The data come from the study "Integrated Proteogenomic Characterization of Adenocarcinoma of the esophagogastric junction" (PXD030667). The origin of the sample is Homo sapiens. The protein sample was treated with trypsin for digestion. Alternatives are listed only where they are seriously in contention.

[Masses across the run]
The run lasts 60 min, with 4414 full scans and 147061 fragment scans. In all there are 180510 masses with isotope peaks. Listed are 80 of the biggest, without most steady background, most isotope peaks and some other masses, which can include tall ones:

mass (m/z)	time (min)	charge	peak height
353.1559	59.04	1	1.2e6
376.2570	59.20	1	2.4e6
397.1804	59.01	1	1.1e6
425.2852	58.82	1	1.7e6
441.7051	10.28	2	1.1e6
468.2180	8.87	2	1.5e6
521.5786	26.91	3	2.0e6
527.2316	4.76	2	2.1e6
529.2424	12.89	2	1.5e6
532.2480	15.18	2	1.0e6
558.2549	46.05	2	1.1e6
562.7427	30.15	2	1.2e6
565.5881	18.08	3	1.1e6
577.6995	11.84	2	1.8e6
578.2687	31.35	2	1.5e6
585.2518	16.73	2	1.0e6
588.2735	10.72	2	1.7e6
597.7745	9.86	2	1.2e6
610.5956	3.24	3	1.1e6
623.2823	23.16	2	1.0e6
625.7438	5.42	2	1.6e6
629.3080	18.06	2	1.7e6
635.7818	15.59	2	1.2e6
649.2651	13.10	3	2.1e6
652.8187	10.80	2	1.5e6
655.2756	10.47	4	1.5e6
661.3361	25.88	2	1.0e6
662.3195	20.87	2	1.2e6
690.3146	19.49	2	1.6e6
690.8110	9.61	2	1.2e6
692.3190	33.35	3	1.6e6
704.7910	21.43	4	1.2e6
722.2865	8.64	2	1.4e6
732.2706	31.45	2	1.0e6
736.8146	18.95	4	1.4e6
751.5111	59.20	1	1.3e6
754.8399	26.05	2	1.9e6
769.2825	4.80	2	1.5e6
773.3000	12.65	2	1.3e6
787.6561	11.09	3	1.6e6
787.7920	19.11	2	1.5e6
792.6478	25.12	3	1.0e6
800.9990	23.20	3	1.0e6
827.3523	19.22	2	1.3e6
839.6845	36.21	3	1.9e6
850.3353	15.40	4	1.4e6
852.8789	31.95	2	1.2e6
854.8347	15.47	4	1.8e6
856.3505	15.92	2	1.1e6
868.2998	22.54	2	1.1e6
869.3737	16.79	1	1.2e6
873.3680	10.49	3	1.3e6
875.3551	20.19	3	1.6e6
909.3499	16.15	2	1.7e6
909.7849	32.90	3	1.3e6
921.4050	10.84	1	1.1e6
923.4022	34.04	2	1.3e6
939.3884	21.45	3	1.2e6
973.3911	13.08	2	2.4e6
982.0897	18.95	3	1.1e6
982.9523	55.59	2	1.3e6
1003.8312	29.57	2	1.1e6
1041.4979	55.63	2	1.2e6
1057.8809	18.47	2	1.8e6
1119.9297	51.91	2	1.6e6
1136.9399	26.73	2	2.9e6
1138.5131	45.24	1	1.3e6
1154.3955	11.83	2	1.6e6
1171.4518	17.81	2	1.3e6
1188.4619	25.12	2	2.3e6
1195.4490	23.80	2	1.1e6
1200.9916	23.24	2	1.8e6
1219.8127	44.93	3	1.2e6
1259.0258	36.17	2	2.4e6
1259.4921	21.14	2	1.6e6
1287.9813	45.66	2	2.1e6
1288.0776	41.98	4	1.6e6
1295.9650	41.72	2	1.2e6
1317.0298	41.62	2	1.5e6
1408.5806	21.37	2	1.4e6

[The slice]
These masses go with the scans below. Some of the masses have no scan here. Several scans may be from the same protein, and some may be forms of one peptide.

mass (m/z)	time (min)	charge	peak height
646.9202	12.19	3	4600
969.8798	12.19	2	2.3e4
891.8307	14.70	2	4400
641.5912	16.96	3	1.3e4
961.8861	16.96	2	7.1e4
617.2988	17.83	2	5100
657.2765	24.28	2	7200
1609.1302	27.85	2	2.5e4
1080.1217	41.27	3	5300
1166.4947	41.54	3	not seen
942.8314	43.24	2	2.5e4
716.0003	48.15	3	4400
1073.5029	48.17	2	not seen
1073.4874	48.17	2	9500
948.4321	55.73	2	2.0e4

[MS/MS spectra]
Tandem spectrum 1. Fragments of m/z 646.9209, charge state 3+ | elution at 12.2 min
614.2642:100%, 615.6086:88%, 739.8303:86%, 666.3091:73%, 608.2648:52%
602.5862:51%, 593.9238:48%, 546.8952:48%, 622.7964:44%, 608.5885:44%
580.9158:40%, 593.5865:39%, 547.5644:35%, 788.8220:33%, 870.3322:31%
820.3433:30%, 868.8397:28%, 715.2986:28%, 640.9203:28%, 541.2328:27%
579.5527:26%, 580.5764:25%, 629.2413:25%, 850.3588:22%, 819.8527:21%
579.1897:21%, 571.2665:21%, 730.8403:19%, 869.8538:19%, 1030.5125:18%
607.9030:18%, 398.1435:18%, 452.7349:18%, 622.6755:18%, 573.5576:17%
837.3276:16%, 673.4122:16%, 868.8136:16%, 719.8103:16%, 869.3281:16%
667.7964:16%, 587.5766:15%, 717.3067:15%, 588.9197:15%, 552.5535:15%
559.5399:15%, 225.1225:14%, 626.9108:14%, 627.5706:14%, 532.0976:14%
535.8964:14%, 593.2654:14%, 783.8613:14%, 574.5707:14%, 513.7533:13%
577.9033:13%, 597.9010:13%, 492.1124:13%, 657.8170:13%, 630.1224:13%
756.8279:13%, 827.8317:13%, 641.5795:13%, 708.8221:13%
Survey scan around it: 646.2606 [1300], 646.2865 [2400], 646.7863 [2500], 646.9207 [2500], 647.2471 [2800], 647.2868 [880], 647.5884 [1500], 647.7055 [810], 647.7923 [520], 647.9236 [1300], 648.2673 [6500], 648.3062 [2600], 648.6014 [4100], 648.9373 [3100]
Proposed sequence: TTC[Carbamidomethyl]M[Oxidation]SSQGS[Phospho]DDEQIKR - about even, 50%; alternatively TTC[Carbamidomethyl]M[Oxidation]SS[Phospho]QGSDDEQIKR - about even, 40%; alternatively something else - less likely, 10%
The doubt is over which residue is modified.
From: Septin-10 (SEPTIN10, Q9P0V9)
Peak annotations, assuming the first:
* 673.41 = y5
* 715.30 = y12 2+
* 788.82 = y13 2+
* 868.84 = y14 2+
* 869.33 = b8
* 622.80 = y11-H3PO4 2+
* 666.31 = y12-H3PO4 2+
* 739.83 = y13-H3PO4 2+
* 756.83 = y13-CH4SO 2+
* 819.85 = y14-H3PO4 2+
* 579.19 = b5-H2O
* 614.26 = precursor-H3PO4 3+
* 640.92 = precursor-H2O 3+

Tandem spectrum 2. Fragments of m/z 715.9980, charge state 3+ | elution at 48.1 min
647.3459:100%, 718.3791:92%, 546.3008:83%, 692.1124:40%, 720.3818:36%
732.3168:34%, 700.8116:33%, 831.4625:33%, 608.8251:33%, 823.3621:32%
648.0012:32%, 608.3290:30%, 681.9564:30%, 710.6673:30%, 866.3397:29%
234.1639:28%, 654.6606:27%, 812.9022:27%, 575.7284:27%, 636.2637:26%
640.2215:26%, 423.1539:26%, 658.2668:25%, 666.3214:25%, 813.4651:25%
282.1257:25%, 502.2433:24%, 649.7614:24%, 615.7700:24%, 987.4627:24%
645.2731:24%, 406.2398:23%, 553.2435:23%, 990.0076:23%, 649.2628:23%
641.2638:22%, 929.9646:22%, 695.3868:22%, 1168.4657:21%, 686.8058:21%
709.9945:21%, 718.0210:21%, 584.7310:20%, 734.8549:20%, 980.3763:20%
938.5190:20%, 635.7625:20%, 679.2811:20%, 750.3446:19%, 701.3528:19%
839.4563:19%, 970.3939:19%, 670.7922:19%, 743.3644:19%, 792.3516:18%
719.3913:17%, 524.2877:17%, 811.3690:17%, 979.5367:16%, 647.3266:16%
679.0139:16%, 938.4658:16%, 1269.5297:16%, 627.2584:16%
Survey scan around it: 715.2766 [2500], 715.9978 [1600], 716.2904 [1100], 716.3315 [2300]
Proposed sequence: ATS[Phospho]EIFHSQSFLATGSNLR - about even, 40%; alternatively ATSEIFHS[Phospho]QSFLATGSNLR - less likely, 35%; alternatively ATSEIFHSQS[Phospho]FLATGSNLR - less likely, 10%
The doubt is over which residue is modified.
From: Septin-10 (SEPTIN10, Q9P0V9)
Peak annotations, assuming the first:
* 546.30 = y5
* 647.35 = y6
* 718.38 = y7
* 831.46 = y8
* 987.46 = y17 2+
* 866.34 = b7
* 1168.47 = b10
* 584.73 = b10 2+
* 658.27 = b11 2+
* 750.34 = b13 2+
* 701.35 = y7-NH3
* 813.47 = y8-H2O
* 524.29 = y10-H2O 2+
* 938.47 = y17-H3PO4 2+
* 575.73 = b10-H2O 2+
* 649.26 = b11-H2O 2+
* 649.76 = b11-NH3 2+
* 792.35 = b14-NH3 2+
* 709.99 = precursor-H2O 3+

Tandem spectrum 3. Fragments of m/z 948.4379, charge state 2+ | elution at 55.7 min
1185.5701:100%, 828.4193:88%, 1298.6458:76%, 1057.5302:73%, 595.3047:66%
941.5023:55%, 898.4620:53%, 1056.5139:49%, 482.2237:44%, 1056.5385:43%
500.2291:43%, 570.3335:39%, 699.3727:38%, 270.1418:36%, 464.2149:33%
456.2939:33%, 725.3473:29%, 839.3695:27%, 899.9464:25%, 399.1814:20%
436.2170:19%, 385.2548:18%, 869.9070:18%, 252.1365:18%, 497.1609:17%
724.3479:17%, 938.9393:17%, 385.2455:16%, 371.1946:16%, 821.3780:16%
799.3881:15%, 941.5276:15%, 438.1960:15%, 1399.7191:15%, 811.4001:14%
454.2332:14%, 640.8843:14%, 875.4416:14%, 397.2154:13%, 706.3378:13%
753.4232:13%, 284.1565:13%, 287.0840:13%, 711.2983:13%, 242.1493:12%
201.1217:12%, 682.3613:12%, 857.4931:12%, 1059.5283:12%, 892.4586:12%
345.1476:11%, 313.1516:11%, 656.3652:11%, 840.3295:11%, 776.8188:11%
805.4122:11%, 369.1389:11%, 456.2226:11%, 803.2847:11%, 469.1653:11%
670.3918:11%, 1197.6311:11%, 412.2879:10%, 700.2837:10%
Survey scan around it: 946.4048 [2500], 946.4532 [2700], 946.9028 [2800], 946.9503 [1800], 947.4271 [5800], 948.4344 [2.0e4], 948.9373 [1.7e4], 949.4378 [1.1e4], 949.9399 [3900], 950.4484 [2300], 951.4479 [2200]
Proposed sequence: SS[Phospho]LETLEDIEENAPLR - about even, 60%; alternatively S[Phospho]SLETLEDIEENAPLR - about even, 40%
The doubt is over which residue is modified.
From: CDK5 and ABL1 enzyme substrate 1 (CABLES1, Q8TDN4)
Peak annotations, assuming the first:
* 385.25 = y3
* 456.29 = y4
* 570.33 = y5
* 699.37 = y6
* 828.42 = y7
* 941.50 = y8
* 1056.54 = y9
* 1185.57 = y10
* 1298.65 = y11
* 1399.72 = y12
* 497.16 = b4
* 711.30 = b6
* 840.33 = b7
* 682.36 = y6-NH3
* 811.40 = y7-NH3
* 270.14 = b3-H3PO4
* 399.18 = b4-H3PO4
* 500.23 = b5-H3PO4
* 469.17 = a4

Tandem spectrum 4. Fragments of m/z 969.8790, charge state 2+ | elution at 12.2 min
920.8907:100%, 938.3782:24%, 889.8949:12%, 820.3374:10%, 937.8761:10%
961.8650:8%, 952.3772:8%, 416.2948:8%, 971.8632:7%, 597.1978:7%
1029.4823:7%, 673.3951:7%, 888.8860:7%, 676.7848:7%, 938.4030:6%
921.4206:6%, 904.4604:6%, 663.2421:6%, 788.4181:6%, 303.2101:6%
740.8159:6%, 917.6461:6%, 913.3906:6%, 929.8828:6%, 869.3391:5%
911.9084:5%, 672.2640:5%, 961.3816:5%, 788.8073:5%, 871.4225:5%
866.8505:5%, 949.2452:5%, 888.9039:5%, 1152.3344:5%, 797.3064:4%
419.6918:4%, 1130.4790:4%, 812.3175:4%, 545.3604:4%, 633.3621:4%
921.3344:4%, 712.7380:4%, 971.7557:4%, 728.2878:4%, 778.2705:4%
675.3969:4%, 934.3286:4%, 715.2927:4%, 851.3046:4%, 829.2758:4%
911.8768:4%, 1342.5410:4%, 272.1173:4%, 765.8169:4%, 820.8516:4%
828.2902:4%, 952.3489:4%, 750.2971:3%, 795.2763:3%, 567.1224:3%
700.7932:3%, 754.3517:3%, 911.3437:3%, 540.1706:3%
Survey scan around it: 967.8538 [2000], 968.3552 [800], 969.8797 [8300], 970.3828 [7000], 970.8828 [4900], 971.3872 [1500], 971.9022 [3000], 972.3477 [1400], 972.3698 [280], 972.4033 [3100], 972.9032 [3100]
Proposed sequence: TTC[Carbamidomethyl]M[Oxidation]SSQGS[Phospho]DDEQIKR - highly likely, 90%; alternatively TTC[Carbamidomethyl]M[Oxidation]SS[Phospho]QGSDDEQIKR - less likely, 10%
The doubt is over which residue is modified.
From: Septin-10 (SEPTIN10, Q9P0V9)
Peak annotations, assuming the first:
* 303.21 = y2
* 416.29 = y3
* 673.40 = y5
* 788.42 = y6
* 1342.54 = y11
* 715.29 = y12 2+
* 788.81 = y13 2+
* 597.20 = b5
* 1029.48 = y9-H3PO4
* 851.30 = b8-H2O
* 920.89 = precursor-H3PO4 2+
* 937.88 = precursor-CH4SO 2+

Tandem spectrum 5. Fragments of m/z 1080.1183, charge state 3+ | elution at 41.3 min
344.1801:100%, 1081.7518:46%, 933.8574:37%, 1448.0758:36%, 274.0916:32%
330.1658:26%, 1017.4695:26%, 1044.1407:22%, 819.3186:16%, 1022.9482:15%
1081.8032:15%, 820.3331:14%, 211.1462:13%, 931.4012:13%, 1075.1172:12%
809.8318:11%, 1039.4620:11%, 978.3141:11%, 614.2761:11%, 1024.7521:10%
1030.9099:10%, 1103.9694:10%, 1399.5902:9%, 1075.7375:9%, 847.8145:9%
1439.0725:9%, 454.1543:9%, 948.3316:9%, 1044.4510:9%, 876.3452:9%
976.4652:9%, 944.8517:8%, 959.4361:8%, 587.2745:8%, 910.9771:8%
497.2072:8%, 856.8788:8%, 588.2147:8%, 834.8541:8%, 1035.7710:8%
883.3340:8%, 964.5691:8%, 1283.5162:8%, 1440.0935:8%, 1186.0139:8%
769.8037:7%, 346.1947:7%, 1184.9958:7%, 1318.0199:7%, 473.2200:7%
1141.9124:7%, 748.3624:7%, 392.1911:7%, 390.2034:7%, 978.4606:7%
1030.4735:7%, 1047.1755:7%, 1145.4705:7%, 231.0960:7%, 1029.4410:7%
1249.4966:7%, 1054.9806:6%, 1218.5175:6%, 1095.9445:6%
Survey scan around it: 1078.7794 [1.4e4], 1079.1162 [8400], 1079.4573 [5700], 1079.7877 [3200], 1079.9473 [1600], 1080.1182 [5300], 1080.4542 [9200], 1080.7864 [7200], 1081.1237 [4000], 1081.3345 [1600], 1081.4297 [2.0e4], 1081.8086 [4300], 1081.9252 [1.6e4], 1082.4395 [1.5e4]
Proposed sequence: TEVPGS[Phospho]PAGTEGNC[Carbamidomethyl]QEATGPSTVDTQNEPLD - highly likely, 90%
From: Leucine-rich repeat flightless-interacting protein 1 (LRRFIP1, Q32MZ4)
Peak annotations:
* 344.18 = y3
* 473.22 = y4
* 587.27 = y5
* 931.40 = y8
* 1030.47 = y9
* 231.10 = b2
* 330.17 = b3
* 819.32 = b8
* 876.35 = b9
* 1145.47 = b12-H2O

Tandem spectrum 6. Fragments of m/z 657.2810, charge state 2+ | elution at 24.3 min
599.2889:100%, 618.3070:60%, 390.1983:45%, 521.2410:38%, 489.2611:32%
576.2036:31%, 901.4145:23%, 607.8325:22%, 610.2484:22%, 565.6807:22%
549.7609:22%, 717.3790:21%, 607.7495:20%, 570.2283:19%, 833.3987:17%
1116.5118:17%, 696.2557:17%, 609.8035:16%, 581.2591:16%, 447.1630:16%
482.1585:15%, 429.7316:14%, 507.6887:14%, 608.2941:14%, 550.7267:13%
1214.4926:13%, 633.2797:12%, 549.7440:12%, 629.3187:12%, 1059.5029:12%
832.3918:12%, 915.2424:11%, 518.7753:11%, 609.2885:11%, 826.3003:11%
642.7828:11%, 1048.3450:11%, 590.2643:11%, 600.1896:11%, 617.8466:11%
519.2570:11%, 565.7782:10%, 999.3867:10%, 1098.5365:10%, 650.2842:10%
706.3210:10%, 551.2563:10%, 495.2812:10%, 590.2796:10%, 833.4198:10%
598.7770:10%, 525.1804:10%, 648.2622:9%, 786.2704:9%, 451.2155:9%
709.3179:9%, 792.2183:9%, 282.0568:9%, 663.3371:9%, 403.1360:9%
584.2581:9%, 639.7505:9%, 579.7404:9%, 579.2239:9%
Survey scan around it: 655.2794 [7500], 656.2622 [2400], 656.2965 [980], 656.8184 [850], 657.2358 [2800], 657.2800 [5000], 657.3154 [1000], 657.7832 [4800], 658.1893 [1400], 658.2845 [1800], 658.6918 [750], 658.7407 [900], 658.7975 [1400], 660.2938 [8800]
Proposed sequence: VGGTS[Phospho]DVEVNEK - almost certain, 98%
From: 60 kDa heat shock protein, mitochondrial (HSPD1, P10809)
Peak annotations:
* 390.20 = y3
* 489.26 = y4
* 618.31 = y5
* 717.38 = y6
* 832.39 = y7
* 999.39 = y8
* 550.73 = y9 2+
* 1214.49 = y11
* 607.75 = y11 2+
* 482.16 = b5
* 696.26 = b7
* 901.41 = y8-H3PO4
* 451.22 = y8-H3PO4 2+
* 1059.50 = y10-H3PO4
* 570.23 = y10-H2O 2+
* 1116.51 = y11-H3PO4
* 608.29 = precursor-H3PO4 2+

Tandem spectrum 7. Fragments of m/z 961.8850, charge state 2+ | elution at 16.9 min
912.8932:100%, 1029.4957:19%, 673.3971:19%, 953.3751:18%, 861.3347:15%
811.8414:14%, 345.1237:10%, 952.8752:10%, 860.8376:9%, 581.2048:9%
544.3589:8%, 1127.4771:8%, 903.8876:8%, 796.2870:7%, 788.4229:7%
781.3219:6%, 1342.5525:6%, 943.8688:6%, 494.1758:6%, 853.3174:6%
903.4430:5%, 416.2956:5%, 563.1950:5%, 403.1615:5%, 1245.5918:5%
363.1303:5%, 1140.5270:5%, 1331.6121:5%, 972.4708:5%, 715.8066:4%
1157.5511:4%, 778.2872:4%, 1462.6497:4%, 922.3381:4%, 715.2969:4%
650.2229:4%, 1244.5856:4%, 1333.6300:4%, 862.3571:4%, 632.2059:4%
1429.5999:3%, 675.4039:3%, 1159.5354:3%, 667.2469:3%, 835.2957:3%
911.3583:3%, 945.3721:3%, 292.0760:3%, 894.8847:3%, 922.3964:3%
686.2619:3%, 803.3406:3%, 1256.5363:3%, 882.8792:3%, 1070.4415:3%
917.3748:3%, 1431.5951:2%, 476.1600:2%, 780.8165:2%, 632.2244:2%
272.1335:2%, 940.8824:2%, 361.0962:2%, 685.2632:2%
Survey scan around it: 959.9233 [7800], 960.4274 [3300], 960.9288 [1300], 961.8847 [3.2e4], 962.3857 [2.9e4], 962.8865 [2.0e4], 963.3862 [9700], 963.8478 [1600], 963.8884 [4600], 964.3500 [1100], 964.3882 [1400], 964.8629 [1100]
Relative to scan 4, this peptide measures about 15.99 Da lighter. Shared peaks include that scan's y3, y5, y6, y11 and y12 2+. Moved by the same mass, divided by the ion's charge: scan 4's b5 to 581.20, y13 2+ to 780.82.
Proposed sequence: TTC[Carbamidomethyl]MSSQGS[Phospho]DDEQIKR - almost certain, 99%
From: Septin-10 (SEPTIN10, Q9P0V9)
Peak annotations:
* 416.30 = y3
* 544.36 = y4
* 673.40 = y5
* 788.42 = y6
* 903.44 = y7
* 1070.44 = y8
* 1127.48 = y9
* 1342.55 = y11
* 1429.60 = y12
* 715.30 = y12 2+
* 780.82 = y13 2+
* 860.84 = y14 2+
* 911.36 = y15 2+
* 363.13 = b3
* 494.18 = b4
* 581.20 = b5
* 796.29 = b7
* 853.32 = b8
* 972.47 = y8-H3PO4
* 1029.50 = y9-H3PO4
* 1157.55 = y10-H3PO4
* 1244.59 = y11-H3PO4
* 1331.61 = y12-H3PO4
* 1462.65 = y13-H3PO4
* 811.84 = y14-H3PO4 2+
* 862.36 = y15-H3PO4 2+
* 345.12 = b3-H2O
* 476.16 = b4-H2O
* 563.20 = b5-H2O
* 650.22 = b6-H2O
* 778.29 = b7-H2O
* 835.30 = b8-H2O
* 922.34 = b9-H3PO4
* 912.89 = precursor-H3PO4 2+
* 952.88 = precursor-H2O 2+
* 953.38 = precursor-NH3 2+
* 292.08 = int(C[Carbamidomethyl]M)
* 861.33 = y14 2+ M+1
* 1245.59 = y11-H3PO4 M+1

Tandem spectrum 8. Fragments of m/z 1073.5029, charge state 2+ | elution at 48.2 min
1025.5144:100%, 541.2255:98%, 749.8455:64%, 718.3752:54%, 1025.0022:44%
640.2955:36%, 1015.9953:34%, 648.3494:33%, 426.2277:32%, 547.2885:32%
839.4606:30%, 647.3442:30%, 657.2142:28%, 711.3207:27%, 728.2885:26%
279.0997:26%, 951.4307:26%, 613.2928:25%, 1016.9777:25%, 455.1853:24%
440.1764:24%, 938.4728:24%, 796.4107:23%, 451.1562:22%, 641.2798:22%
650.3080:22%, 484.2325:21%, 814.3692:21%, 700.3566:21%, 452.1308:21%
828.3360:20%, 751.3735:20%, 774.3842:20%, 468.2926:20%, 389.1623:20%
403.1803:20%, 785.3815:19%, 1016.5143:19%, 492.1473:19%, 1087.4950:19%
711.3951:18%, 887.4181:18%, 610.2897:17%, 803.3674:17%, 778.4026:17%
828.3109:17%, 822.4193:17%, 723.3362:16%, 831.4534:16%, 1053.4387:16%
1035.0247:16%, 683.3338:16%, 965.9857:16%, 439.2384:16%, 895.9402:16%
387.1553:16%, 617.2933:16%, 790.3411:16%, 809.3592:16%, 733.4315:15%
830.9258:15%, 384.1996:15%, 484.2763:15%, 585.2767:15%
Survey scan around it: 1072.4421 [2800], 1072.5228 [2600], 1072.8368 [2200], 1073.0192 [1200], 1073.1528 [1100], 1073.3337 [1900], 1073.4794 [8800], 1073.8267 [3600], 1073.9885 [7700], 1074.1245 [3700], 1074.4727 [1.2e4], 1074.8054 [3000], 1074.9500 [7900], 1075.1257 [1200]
Proposed sequence: ATSEIFHS[Phospho]QSFLATGSNLR - more likely than not, 75%; alternatively ATSEIFHSQS[Phospho]FLATGSNLR - less likely, 15%
The doubt is over which residue is modified.
From: Septin-10 (SEPTIN10, Q9P0V9)
Peak annotations, assuming the first:
* 647.34 = y6
* 718.38 = y7
* 831.45 = y8
* 389.16 = b4
* 541.23 = b9 2+
* 700.36 = y13-H3PO4 2+
* 814.37 = y14-NH3 2+
* 938.47 = y17-H3PO4 2+
* 484.23 = b5-H2O

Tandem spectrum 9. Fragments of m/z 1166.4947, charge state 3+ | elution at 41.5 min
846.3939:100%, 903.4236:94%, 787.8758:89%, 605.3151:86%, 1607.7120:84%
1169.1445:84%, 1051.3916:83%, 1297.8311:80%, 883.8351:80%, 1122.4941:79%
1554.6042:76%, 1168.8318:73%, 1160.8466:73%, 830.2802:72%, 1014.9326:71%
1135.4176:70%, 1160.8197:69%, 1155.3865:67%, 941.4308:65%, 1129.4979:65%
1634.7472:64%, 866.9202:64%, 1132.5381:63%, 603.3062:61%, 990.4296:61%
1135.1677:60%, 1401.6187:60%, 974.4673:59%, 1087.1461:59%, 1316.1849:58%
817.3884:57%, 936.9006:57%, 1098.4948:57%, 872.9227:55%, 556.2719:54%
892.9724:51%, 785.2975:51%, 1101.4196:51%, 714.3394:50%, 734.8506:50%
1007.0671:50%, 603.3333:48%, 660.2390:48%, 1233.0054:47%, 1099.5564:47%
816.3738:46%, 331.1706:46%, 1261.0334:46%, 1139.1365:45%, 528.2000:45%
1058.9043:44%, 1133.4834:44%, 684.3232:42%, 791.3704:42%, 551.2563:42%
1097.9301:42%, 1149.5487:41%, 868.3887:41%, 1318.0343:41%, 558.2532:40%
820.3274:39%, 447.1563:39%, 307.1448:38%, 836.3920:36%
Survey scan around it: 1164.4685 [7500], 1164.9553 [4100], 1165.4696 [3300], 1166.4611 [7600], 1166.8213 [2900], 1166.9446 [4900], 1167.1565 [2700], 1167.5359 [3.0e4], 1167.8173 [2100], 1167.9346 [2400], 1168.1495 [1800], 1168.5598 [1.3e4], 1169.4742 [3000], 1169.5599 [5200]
Proposed sequence: TEVPGS[Phospho]PAGTEGNC[Carbamidomethyl]QEATGPSTVDTQNEPLDMK - about even, 45%; alternatively T[Phospho]EVPGSPAGTEGNC[Carbamidomethyl]QEATGPSTVDTQNEPLDMK - less likely, 15%; alternatively something else - about even, 40%
The doubt is over which residue is modified.
From: Leucine-rich repeat flightless-interacting protein 1 (LRRFIP1, Q32MZ4), if the peptide is right
Peak annotations, assuming the first:
* 603.31 = y5
* 846.39 = y7
* 974.47 = y8
* 787.88 = y14 2+
* 816.37 = y15 2+
* 866.92 = y16 2+
* 1261.03 = y23 2+
* 714.34 = y6-H2O
* 1160.82 = precursor-NH3 3+

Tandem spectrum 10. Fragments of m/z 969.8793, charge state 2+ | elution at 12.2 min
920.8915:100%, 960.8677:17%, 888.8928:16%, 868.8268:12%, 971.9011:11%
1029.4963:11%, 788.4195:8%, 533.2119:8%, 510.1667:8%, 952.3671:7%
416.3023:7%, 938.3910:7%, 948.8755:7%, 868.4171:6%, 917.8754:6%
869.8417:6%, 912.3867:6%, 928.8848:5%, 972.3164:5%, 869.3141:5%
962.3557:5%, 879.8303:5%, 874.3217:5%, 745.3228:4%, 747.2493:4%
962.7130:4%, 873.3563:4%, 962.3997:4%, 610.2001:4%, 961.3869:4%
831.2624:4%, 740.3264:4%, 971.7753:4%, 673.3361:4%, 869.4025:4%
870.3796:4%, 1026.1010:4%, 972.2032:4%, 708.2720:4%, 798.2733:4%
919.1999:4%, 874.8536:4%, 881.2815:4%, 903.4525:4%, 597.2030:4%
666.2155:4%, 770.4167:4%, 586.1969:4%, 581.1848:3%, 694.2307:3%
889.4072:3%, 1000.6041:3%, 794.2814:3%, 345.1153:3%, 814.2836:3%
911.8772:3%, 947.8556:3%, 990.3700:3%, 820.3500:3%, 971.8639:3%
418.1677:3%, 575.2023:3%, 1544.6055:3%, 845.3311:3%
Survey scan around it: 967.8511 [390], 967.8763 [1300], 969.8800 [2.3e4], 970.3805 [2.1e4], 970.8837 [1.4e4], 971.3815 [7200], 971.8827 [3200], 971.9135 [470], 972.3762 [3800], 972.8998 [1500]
The same precursor as scan 4 and at about the same time. The peaks in common include scan 4's b5, y3 and y6.
Proposed sequence: TTC[Carbamidomethyl]M[Oxidation]SSQGS[Phospho]DDEQIKR - highly likely, 95%
From: Septin-10 (SEPTIN10, Q9P0V9)
Peak annotations:
* 416.30 = y3
* 788.42 = y6
* 903.45 = y7
* 868.83 = y14 2+
* 510.17 = b4
* 597.20 = b5
* 869.31 = b8
* 770.42 = y6-H2O
* 1029.50 = y9-H3PO4
* 870.38 = y15-H3PO4 2+
* 666.22 = b6-H2O
* 794.28 = b7-H2O
* 972.32 = b9-CH4SO
* 874.32 = b15-NH3 2+
* 920.89 = precursor-H3PO4 2+
* 960.87 = precursor-H2O 2+
* 961.39 = precursor-NH3 2+

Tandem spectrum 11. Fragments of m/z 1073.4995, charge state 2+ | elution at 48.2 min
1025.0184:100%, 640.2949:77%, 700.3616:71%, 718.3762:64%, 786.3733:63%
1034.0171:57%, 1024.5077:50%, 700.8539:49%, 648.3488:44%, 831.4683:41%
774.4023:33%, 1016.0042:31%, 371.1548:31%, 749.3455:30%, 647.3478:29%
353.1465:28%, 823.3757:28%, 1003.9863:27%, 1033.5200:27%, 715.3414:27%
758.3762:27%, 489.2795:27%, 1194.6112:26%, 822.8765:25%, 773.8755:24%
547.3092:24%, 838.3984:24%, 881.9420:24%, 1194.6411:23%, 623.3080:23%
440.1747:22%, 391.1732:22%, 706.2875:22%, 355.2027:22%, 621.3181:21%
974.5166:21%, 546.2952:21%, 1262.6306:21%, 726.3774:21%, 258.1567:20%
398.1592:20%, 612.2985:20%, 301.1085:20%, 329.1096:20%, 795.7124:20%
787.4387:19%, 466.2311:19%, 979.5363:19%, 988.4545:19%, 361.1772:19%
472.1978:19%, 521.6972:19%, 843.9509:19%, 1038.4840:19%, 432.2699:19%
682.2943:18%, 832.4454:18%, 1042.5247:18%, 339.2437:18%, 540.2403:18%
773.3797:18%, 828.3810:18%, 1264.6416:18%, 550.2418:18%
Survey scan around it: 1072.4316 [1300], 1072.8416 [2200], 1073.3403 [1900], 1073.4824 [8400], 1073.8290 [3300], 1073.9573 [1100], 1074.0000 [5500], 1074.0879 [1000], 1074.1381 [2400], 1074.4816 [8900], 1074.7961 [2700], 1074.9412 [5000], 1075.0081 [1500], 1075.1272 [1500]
Proposed sequence: ATSEIFHS[Phospho]QSFLATGSNLR - more likely than not, 80%; alternatively ATSEIFHSQS[Phospho]FLATGSNLR - less likely, 10%
The doubt is over which residue is modified.
From: Septin-10 (SEPTIN10, Q9P0V9)
Peak annotations, assuming the first:
* 489.28 = y4
* 546.30 = y5
* 647.35 = y6
* 718.38 = y7
* 831.47 = y8
* 749.35 = y13 2+
* 822.88 = y14 2+
* 786.37 = b7
* 700.36 = y7-H2O
* 1262.63 = y12-H3PO4
* 371.15 = b4-H2O
* 706.29 = b12-NH3 2+
* 758.38 = a7
* 1024.51 = precursor-H3PO4 2+
* 823.38 = y14 2+ M+1
* 1025.02 = precursor-H3PO4 2+ M+1

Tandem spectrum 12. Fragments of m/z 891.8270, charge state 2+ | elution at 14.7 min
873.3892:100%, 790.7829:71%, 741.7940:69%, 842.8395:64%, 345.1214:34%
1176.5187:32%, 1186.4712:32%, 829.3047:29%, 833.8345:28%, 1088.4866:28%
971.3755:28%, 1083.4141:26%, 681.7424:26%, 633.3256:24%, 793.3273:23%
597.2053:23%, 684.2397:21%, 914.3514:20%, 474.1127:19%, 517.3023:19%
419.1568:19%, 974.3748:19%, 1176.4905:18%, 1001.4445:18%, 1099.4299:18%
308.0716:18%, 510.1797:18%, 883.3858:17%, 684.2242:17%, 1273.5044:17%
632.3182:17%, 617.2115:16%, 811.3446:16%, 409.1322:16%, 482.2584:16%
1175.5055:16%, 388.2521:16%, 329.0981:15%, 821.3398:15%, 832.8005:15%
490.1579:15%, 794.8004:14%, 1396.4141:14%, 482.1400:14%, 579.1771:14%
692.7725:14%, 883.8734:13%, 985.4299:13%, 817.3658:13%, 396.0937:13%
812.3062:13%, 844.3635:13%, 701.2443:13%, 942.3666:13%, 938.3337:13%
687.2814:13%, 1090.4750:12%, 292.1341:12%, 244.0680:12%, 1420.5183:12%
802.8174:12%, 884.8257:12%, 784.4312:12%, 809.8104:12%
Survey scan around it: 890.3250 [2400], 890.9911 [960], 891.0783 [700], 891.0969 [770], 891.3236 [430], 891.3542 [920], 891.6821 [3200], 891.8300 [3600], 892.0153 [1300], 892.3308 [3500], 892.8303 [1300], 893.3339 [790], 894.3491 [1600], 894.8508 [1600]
Against scan 4, this peptide measures about 156.10 Da lighter. The peaks in common include that scan's b5. Shifted by that mass: scan 4's y5 to 517.30 (y4 here), y6 to 632.32 (y5 here).
Proposed sequence: TTC[Carbamidomethyl]M[Oxidation]SSQGS[Phospho]DDEQIK - almost certain, 99%
From: Septin-10 (SEPTIN10, Q9P0V9)
Peak annotations:
* 388.25 = y3
* 517.30 = y4
* 632.32 = y5
* 914.35 = y7
* 971.38 = y8
* 1099.43 = y9
* 1186.47 = y10
* 1273.50 = y11
* 1420.52 = y12
* 790.78 = y13 2+
* 597.21 = b5
* 684.24 = b6
* 812.31 = b7
* 873.39 = y8-H3PO4
* 1001.44 = y9-H3PO4
* 1088.49 = y10-H3PO4
* 1175.51 = y11-H3PO4
* 741.79 = y13-H3PO4 2+
* 832.80 = y14-NH3 2+
* 345.12 = b3-H2O
* 938.33 = b9-H3PO4
* 842.84 = precursor-H3PO4 2+
* 482.14 = int(C[Carbamidomethyl]M[Oxidation]SS)

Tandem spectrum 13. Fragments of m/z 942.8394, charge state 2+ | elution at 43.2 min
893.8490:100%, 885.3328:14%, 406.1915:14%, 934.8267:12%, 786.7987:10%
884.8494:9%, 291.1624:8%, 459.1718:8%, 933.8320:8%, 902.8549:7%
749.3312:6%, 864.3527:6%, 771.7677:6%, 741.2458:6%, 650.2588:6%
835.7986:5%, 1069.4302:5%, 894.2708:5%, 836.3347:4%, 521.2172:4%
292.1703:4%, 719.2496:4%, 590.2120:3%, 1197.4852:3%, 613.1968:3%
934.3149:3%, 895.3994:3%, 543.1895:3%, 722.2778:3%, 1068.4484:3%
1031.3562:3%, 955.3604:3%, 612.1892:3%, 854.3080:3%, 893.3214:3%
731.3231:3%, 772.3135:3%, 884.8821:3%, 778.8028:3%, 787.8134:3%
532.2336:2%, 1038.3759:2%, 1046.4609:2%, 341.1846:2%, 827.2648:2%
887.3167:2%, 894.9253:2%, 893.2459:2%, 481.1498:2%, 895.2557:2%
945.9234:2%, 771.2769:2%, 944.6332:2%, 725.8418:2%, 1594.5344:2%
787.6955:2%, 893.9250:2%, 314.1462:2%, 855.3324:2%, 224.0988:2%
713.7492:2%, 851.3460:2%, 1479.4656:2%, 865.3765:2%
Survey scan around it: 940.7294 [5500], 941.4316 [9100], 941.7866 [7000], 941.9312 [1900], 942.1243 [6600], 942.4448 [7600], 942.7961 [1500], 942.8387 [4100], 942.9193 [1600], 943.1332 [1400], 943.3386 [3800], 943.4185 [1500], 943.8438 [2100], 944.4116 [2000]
Proposed sequence: YLEC[Carbamidomethyl]C[Carbamidomethyl]QVS[Phospho]NS[Phospho]DPPR - about even, 60%; alternatively something else - about even, 40%
From: Putative MAGE domain-containing protein MAGEA13P (MAGEA13P, A6NCF6), if the peptide is right
Peak annotations:
* 1031.36 = y8
* 1479.47 = y11
* 406.19 = b3
* 854.31 = b6
* 893.85 = precursor-H3PO4 2+
* 933.83 = precursor-H2O 2+
* 934.31 = precursor-NH3 2+

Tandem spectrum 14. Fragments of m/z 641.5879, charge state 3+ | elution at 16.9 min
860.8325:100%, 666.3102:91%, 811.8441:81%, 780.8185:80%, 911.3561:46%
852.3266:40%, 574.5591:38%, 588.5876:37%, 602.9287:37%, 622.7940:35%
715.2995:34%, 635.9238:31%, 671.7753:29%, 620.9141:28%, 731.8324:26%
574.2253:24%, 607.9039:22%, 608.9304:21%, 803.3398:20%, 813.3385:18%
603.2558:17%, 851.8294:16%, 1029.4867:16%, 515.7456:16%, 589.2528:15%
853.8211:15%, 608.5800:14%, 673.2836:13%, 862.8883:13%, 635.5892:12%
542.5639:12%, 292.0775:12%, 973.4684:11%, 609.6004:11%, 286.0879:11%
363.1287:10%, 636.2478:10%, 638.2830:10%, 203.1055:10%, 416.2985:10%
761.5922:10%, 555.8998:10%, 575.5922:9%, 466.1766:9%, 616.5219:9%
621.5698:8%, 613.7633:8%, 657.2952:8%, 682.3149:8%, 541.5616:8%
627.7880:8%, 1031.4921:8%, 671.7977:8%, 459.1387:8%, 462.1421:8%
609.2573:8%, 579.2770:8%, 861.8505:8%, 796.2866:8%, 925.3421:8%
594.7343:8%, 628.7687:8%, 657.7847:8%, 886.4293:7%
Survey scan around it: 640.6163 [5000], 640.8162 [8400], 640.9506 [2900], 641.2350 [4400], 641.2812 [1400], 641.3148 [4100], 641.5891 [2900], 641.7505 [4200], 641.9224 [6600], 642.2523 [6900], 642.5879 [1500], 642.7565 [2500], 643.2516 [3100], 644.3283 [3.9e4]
The same neutral mass as scan 7, at another charge and at about the same time. Recurring here: scan 7's b3, b7, y3, y12 2+, y13 2+, y14 2+ and y15 2+.
Proposed sequence: TTC[Carbamidomethyl]MSSQGS[Phospho]DDEQIKR - highly likely, 95%
From: Septin-10 (SEPTIN10, Q9P0V9)
Peak annotations:
* 416.30 = y3
* 671.78 = y11 2+
* 715.30 = y12 2+
* 780.82 = y13 2+
* 860.83 = y14 2+
* 574.23 = y14 3+
* 911.36 = y15 2+
* 607.90 = y15 3+
* 203.11 = b2
* 363.13 = b3
* 796.29 = b7
* 886.43 = y7-NH3
* 1029.49 = y9-H3PO4
* 579.28 = y10-H3PO4 2+
* 622.79 = y11-H3PO4 2+
* 666.31 = y12-H3PO4 2+
* 731.83 = y13-H3PO4 2+
* 811.84 = y14-H3PO4 2+
* 851.83 = y14-H2O 2+
* 852.33 = y14-NH3 2+
* 608.93 = precursor-H3PO4 3+
* 635.59 = precursor-H2O 3+
* 635.92 = precursor-NH3 3+
* 292.08 = int(C[Carbamidomethyl]M)
* 574.56 = y14 3+ M+1

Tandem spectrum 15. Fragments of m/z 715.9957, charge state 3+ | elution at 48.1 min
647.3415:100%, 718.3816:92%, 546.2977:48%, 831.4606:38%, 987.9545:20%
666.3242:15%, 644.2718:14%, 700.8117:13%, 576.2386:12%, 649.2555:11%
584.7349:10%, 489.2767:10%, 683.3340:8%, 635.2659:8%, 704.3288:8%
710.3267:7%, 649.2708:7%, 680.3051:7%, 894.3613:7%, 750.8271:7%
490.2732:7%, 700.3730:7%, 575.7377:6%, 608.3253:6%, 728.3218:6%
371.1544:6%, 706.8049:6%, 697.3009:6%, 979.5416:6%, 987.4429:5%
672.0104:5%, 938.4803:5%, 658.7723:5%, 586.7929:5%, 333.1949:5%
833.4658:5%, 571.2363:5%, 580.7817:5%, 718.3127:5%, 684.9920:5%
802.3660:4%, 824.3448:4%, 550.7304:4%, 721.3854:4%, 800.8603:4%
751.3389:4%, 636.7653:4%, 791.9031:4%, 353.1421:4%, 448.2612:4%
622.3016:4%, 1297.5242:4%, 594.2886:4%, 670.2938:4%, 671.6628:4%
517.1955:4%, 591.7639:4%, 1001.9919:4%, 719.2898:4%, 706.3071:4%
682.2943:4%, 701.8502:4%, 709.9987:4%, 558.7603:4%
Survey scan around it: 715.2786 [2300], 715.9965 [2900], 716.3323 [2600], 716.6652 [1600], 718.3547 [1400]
Proposed sequence: ATSEIFHS[Phospho]QSFLATGSNLR - about even, 50%; alternatively ATSEIFHSQS[Phospho]FLATGSNLR - less likely, 20%; alternatively ATS[Phospho]EIFHSQSFLATGSNLR - less likely, 20%
The doubt is over which residue is modified.
From: Septin-10 (SEPTIN10, Q9P0V9)
Peak annotations, assuming the first:
* 489.28 = y4
* 546.30 = y5
* 647.34 = y6
* 718.38 = y7
* 831.46 = y8
* 987.44 = y17 2+
* 584.73 = b10 2+
* 800.86 = b14 2+
* 700.37 = y7-H2O
* 938.48 = y17-H3PO4 2+
* 371.15 = b4-H2O
* 575.74 = b10-H2O 2+
* 1297.52 = b11-H2O
* 649.27 = b11-H2O 2+
* 706.31 = b12-NH3 2+
* 683.33 = precursor-H3PO4 3+
* 710.00 = precursor-H2O 3+
* 710.33 = precursor-NH3 3+
* 706.80 = b12-NH3 2+ M+1

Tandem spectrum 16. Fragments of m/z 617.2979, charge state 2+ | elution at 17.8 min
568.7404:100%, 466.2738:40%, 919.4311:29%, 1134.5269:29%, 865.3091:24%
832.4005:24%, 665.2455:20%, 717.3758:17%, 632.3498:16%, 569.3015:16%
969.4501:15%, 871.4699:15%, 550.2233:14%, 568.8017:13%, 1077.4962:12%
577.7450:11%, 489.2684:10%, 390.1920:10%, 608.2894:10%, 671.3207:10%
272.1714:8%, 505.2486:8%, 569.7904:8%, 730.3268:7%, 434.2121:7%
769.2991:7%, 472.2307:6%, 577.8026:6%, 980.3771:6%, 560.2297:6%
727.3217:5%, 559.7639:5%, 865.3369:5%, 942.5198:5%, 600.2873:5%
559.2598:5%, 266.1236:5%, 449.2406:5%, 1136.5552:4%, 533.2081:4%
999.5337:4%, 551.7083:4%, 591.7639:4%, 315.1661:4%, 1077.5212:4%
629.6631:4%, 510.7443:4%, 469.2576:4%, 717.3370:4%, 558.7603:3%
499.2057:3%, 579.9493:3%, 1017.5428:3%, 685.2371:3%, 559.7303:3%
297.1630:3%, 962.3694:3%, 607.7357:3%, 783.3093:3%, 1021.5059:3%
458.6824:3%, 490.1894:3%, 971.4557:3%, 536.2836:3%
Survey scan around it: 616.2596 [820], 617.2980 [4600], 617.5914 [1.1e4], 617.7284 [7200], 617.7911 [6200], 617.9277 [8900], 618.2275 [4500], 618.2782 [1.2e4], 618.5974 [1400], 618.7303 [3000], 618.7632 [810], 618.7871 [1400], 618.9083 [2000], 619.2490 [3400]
Compared with scan 6, the neutral mass is about 79.97 Da lighter. The peaks in common include that scan's y3, y4, y6 and y7. Shifted by that mass, divided by the ion's charge: that scan's y8 to 919.43, y9 2+ to 510.74, y11 to 1134.53.
Proposed sequence: VGGTSDVEVNEK - almost certain, 99%
From: 60 kDa heat shock protein, mitochondrial (HSPD1, P10809)
Peak annotations:
* 390.19 = y3
* 489.27 = y4
* 717.38 = y6
* 832.40 = y7
* 919.43 = y8
* 510.74 = y9 2+
* 1077.50 = y10
* 1134.53 = y11
* 315.17 = b4
* 600.29 = y5-H2O
* 558.76 = y11-H2O 2+
* 559.26 = y11-NH3 2+
* 499.21 = b6-H2O
* 727.32 = b8-H2O
* 608.29 = precursor-H2O 2+
* 559.76 = y11-NH3 2+ M+1

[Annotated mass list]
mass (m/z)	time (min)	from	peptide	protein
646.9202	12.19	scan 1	TTC[Carbamidomethyl]M[Oxidation]SSQGS[Phospho]DDEQIKR (site uncertain)	SEPTIN10
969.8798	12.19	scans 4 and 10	TTC[Carbamidomethyl]M[Oxidation]SSQGS[Phospho]DDEQIKR	SEPTIN10
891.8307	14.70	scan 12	TTC[Carbamidomethyl]M[Oxidation]SSQGS[Phospho]DDEQIK	SEPTIN10
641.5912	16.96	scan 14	TTC[Carbamidomethyl]MSSQGS[Phospho]DDEQIKR	SEPTIN10
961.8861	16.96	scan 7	TTC[Carbamidomethyl]MSSQGS[Phospho]DDEQIKR	SEPTIN10
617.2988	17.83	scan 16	VGGTSDVEVNEK	HSPD1
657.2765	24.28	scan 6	VGGTS[Phospho]DVEVNEK	HSPD1
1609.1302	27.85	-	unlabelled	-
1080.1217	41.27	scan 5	TEVPGS[Phospho]PAGTEGNC[Carbamidomethyl]QEATGPSTVDTQNEPLD	LRRFIP1
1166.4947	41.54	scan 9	TEVPGS[Phospho]PAGTEGNC[Carbamidomethyl]QEATGPSTVDTQNEPLDMK (only a guess)	LRRFIP1, if the peptide is right
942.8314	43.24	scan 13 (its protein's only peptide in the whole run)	YLEC[Carbamidomethyl]C[Carbamidomethyl]QVS[Phospho]NS[Phospho]DPPR (uncertain)	MAGEA13P, if the peptide is right (rests on one peptide)
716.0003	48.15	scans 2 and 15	ATSEIFHS[Phospho]QSFLATGSNLR (site uncertain)	SEPTIN10
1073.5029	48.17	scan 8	ATSEIFHS[Phospho]QSFLATGSNLR (site uncertain)	SEPTIN10
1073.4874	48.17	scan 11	ATSEIFHS[Phospho]QSFLATGSNLR (site uncertain)	SEPTIN10
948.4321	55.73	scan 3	SS[Phospho]LETLEDIEENAPLR (site uncertain)	CABLES1

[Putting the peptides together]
- Scans 1, 2, 4, 7, 8, 10, 11, 12, 14 and 15: 3 peptides of Septin-10 (SEPTIN10, Q9P0V9). These scans cover residues 20-35 and 425-443 of its 454 residues.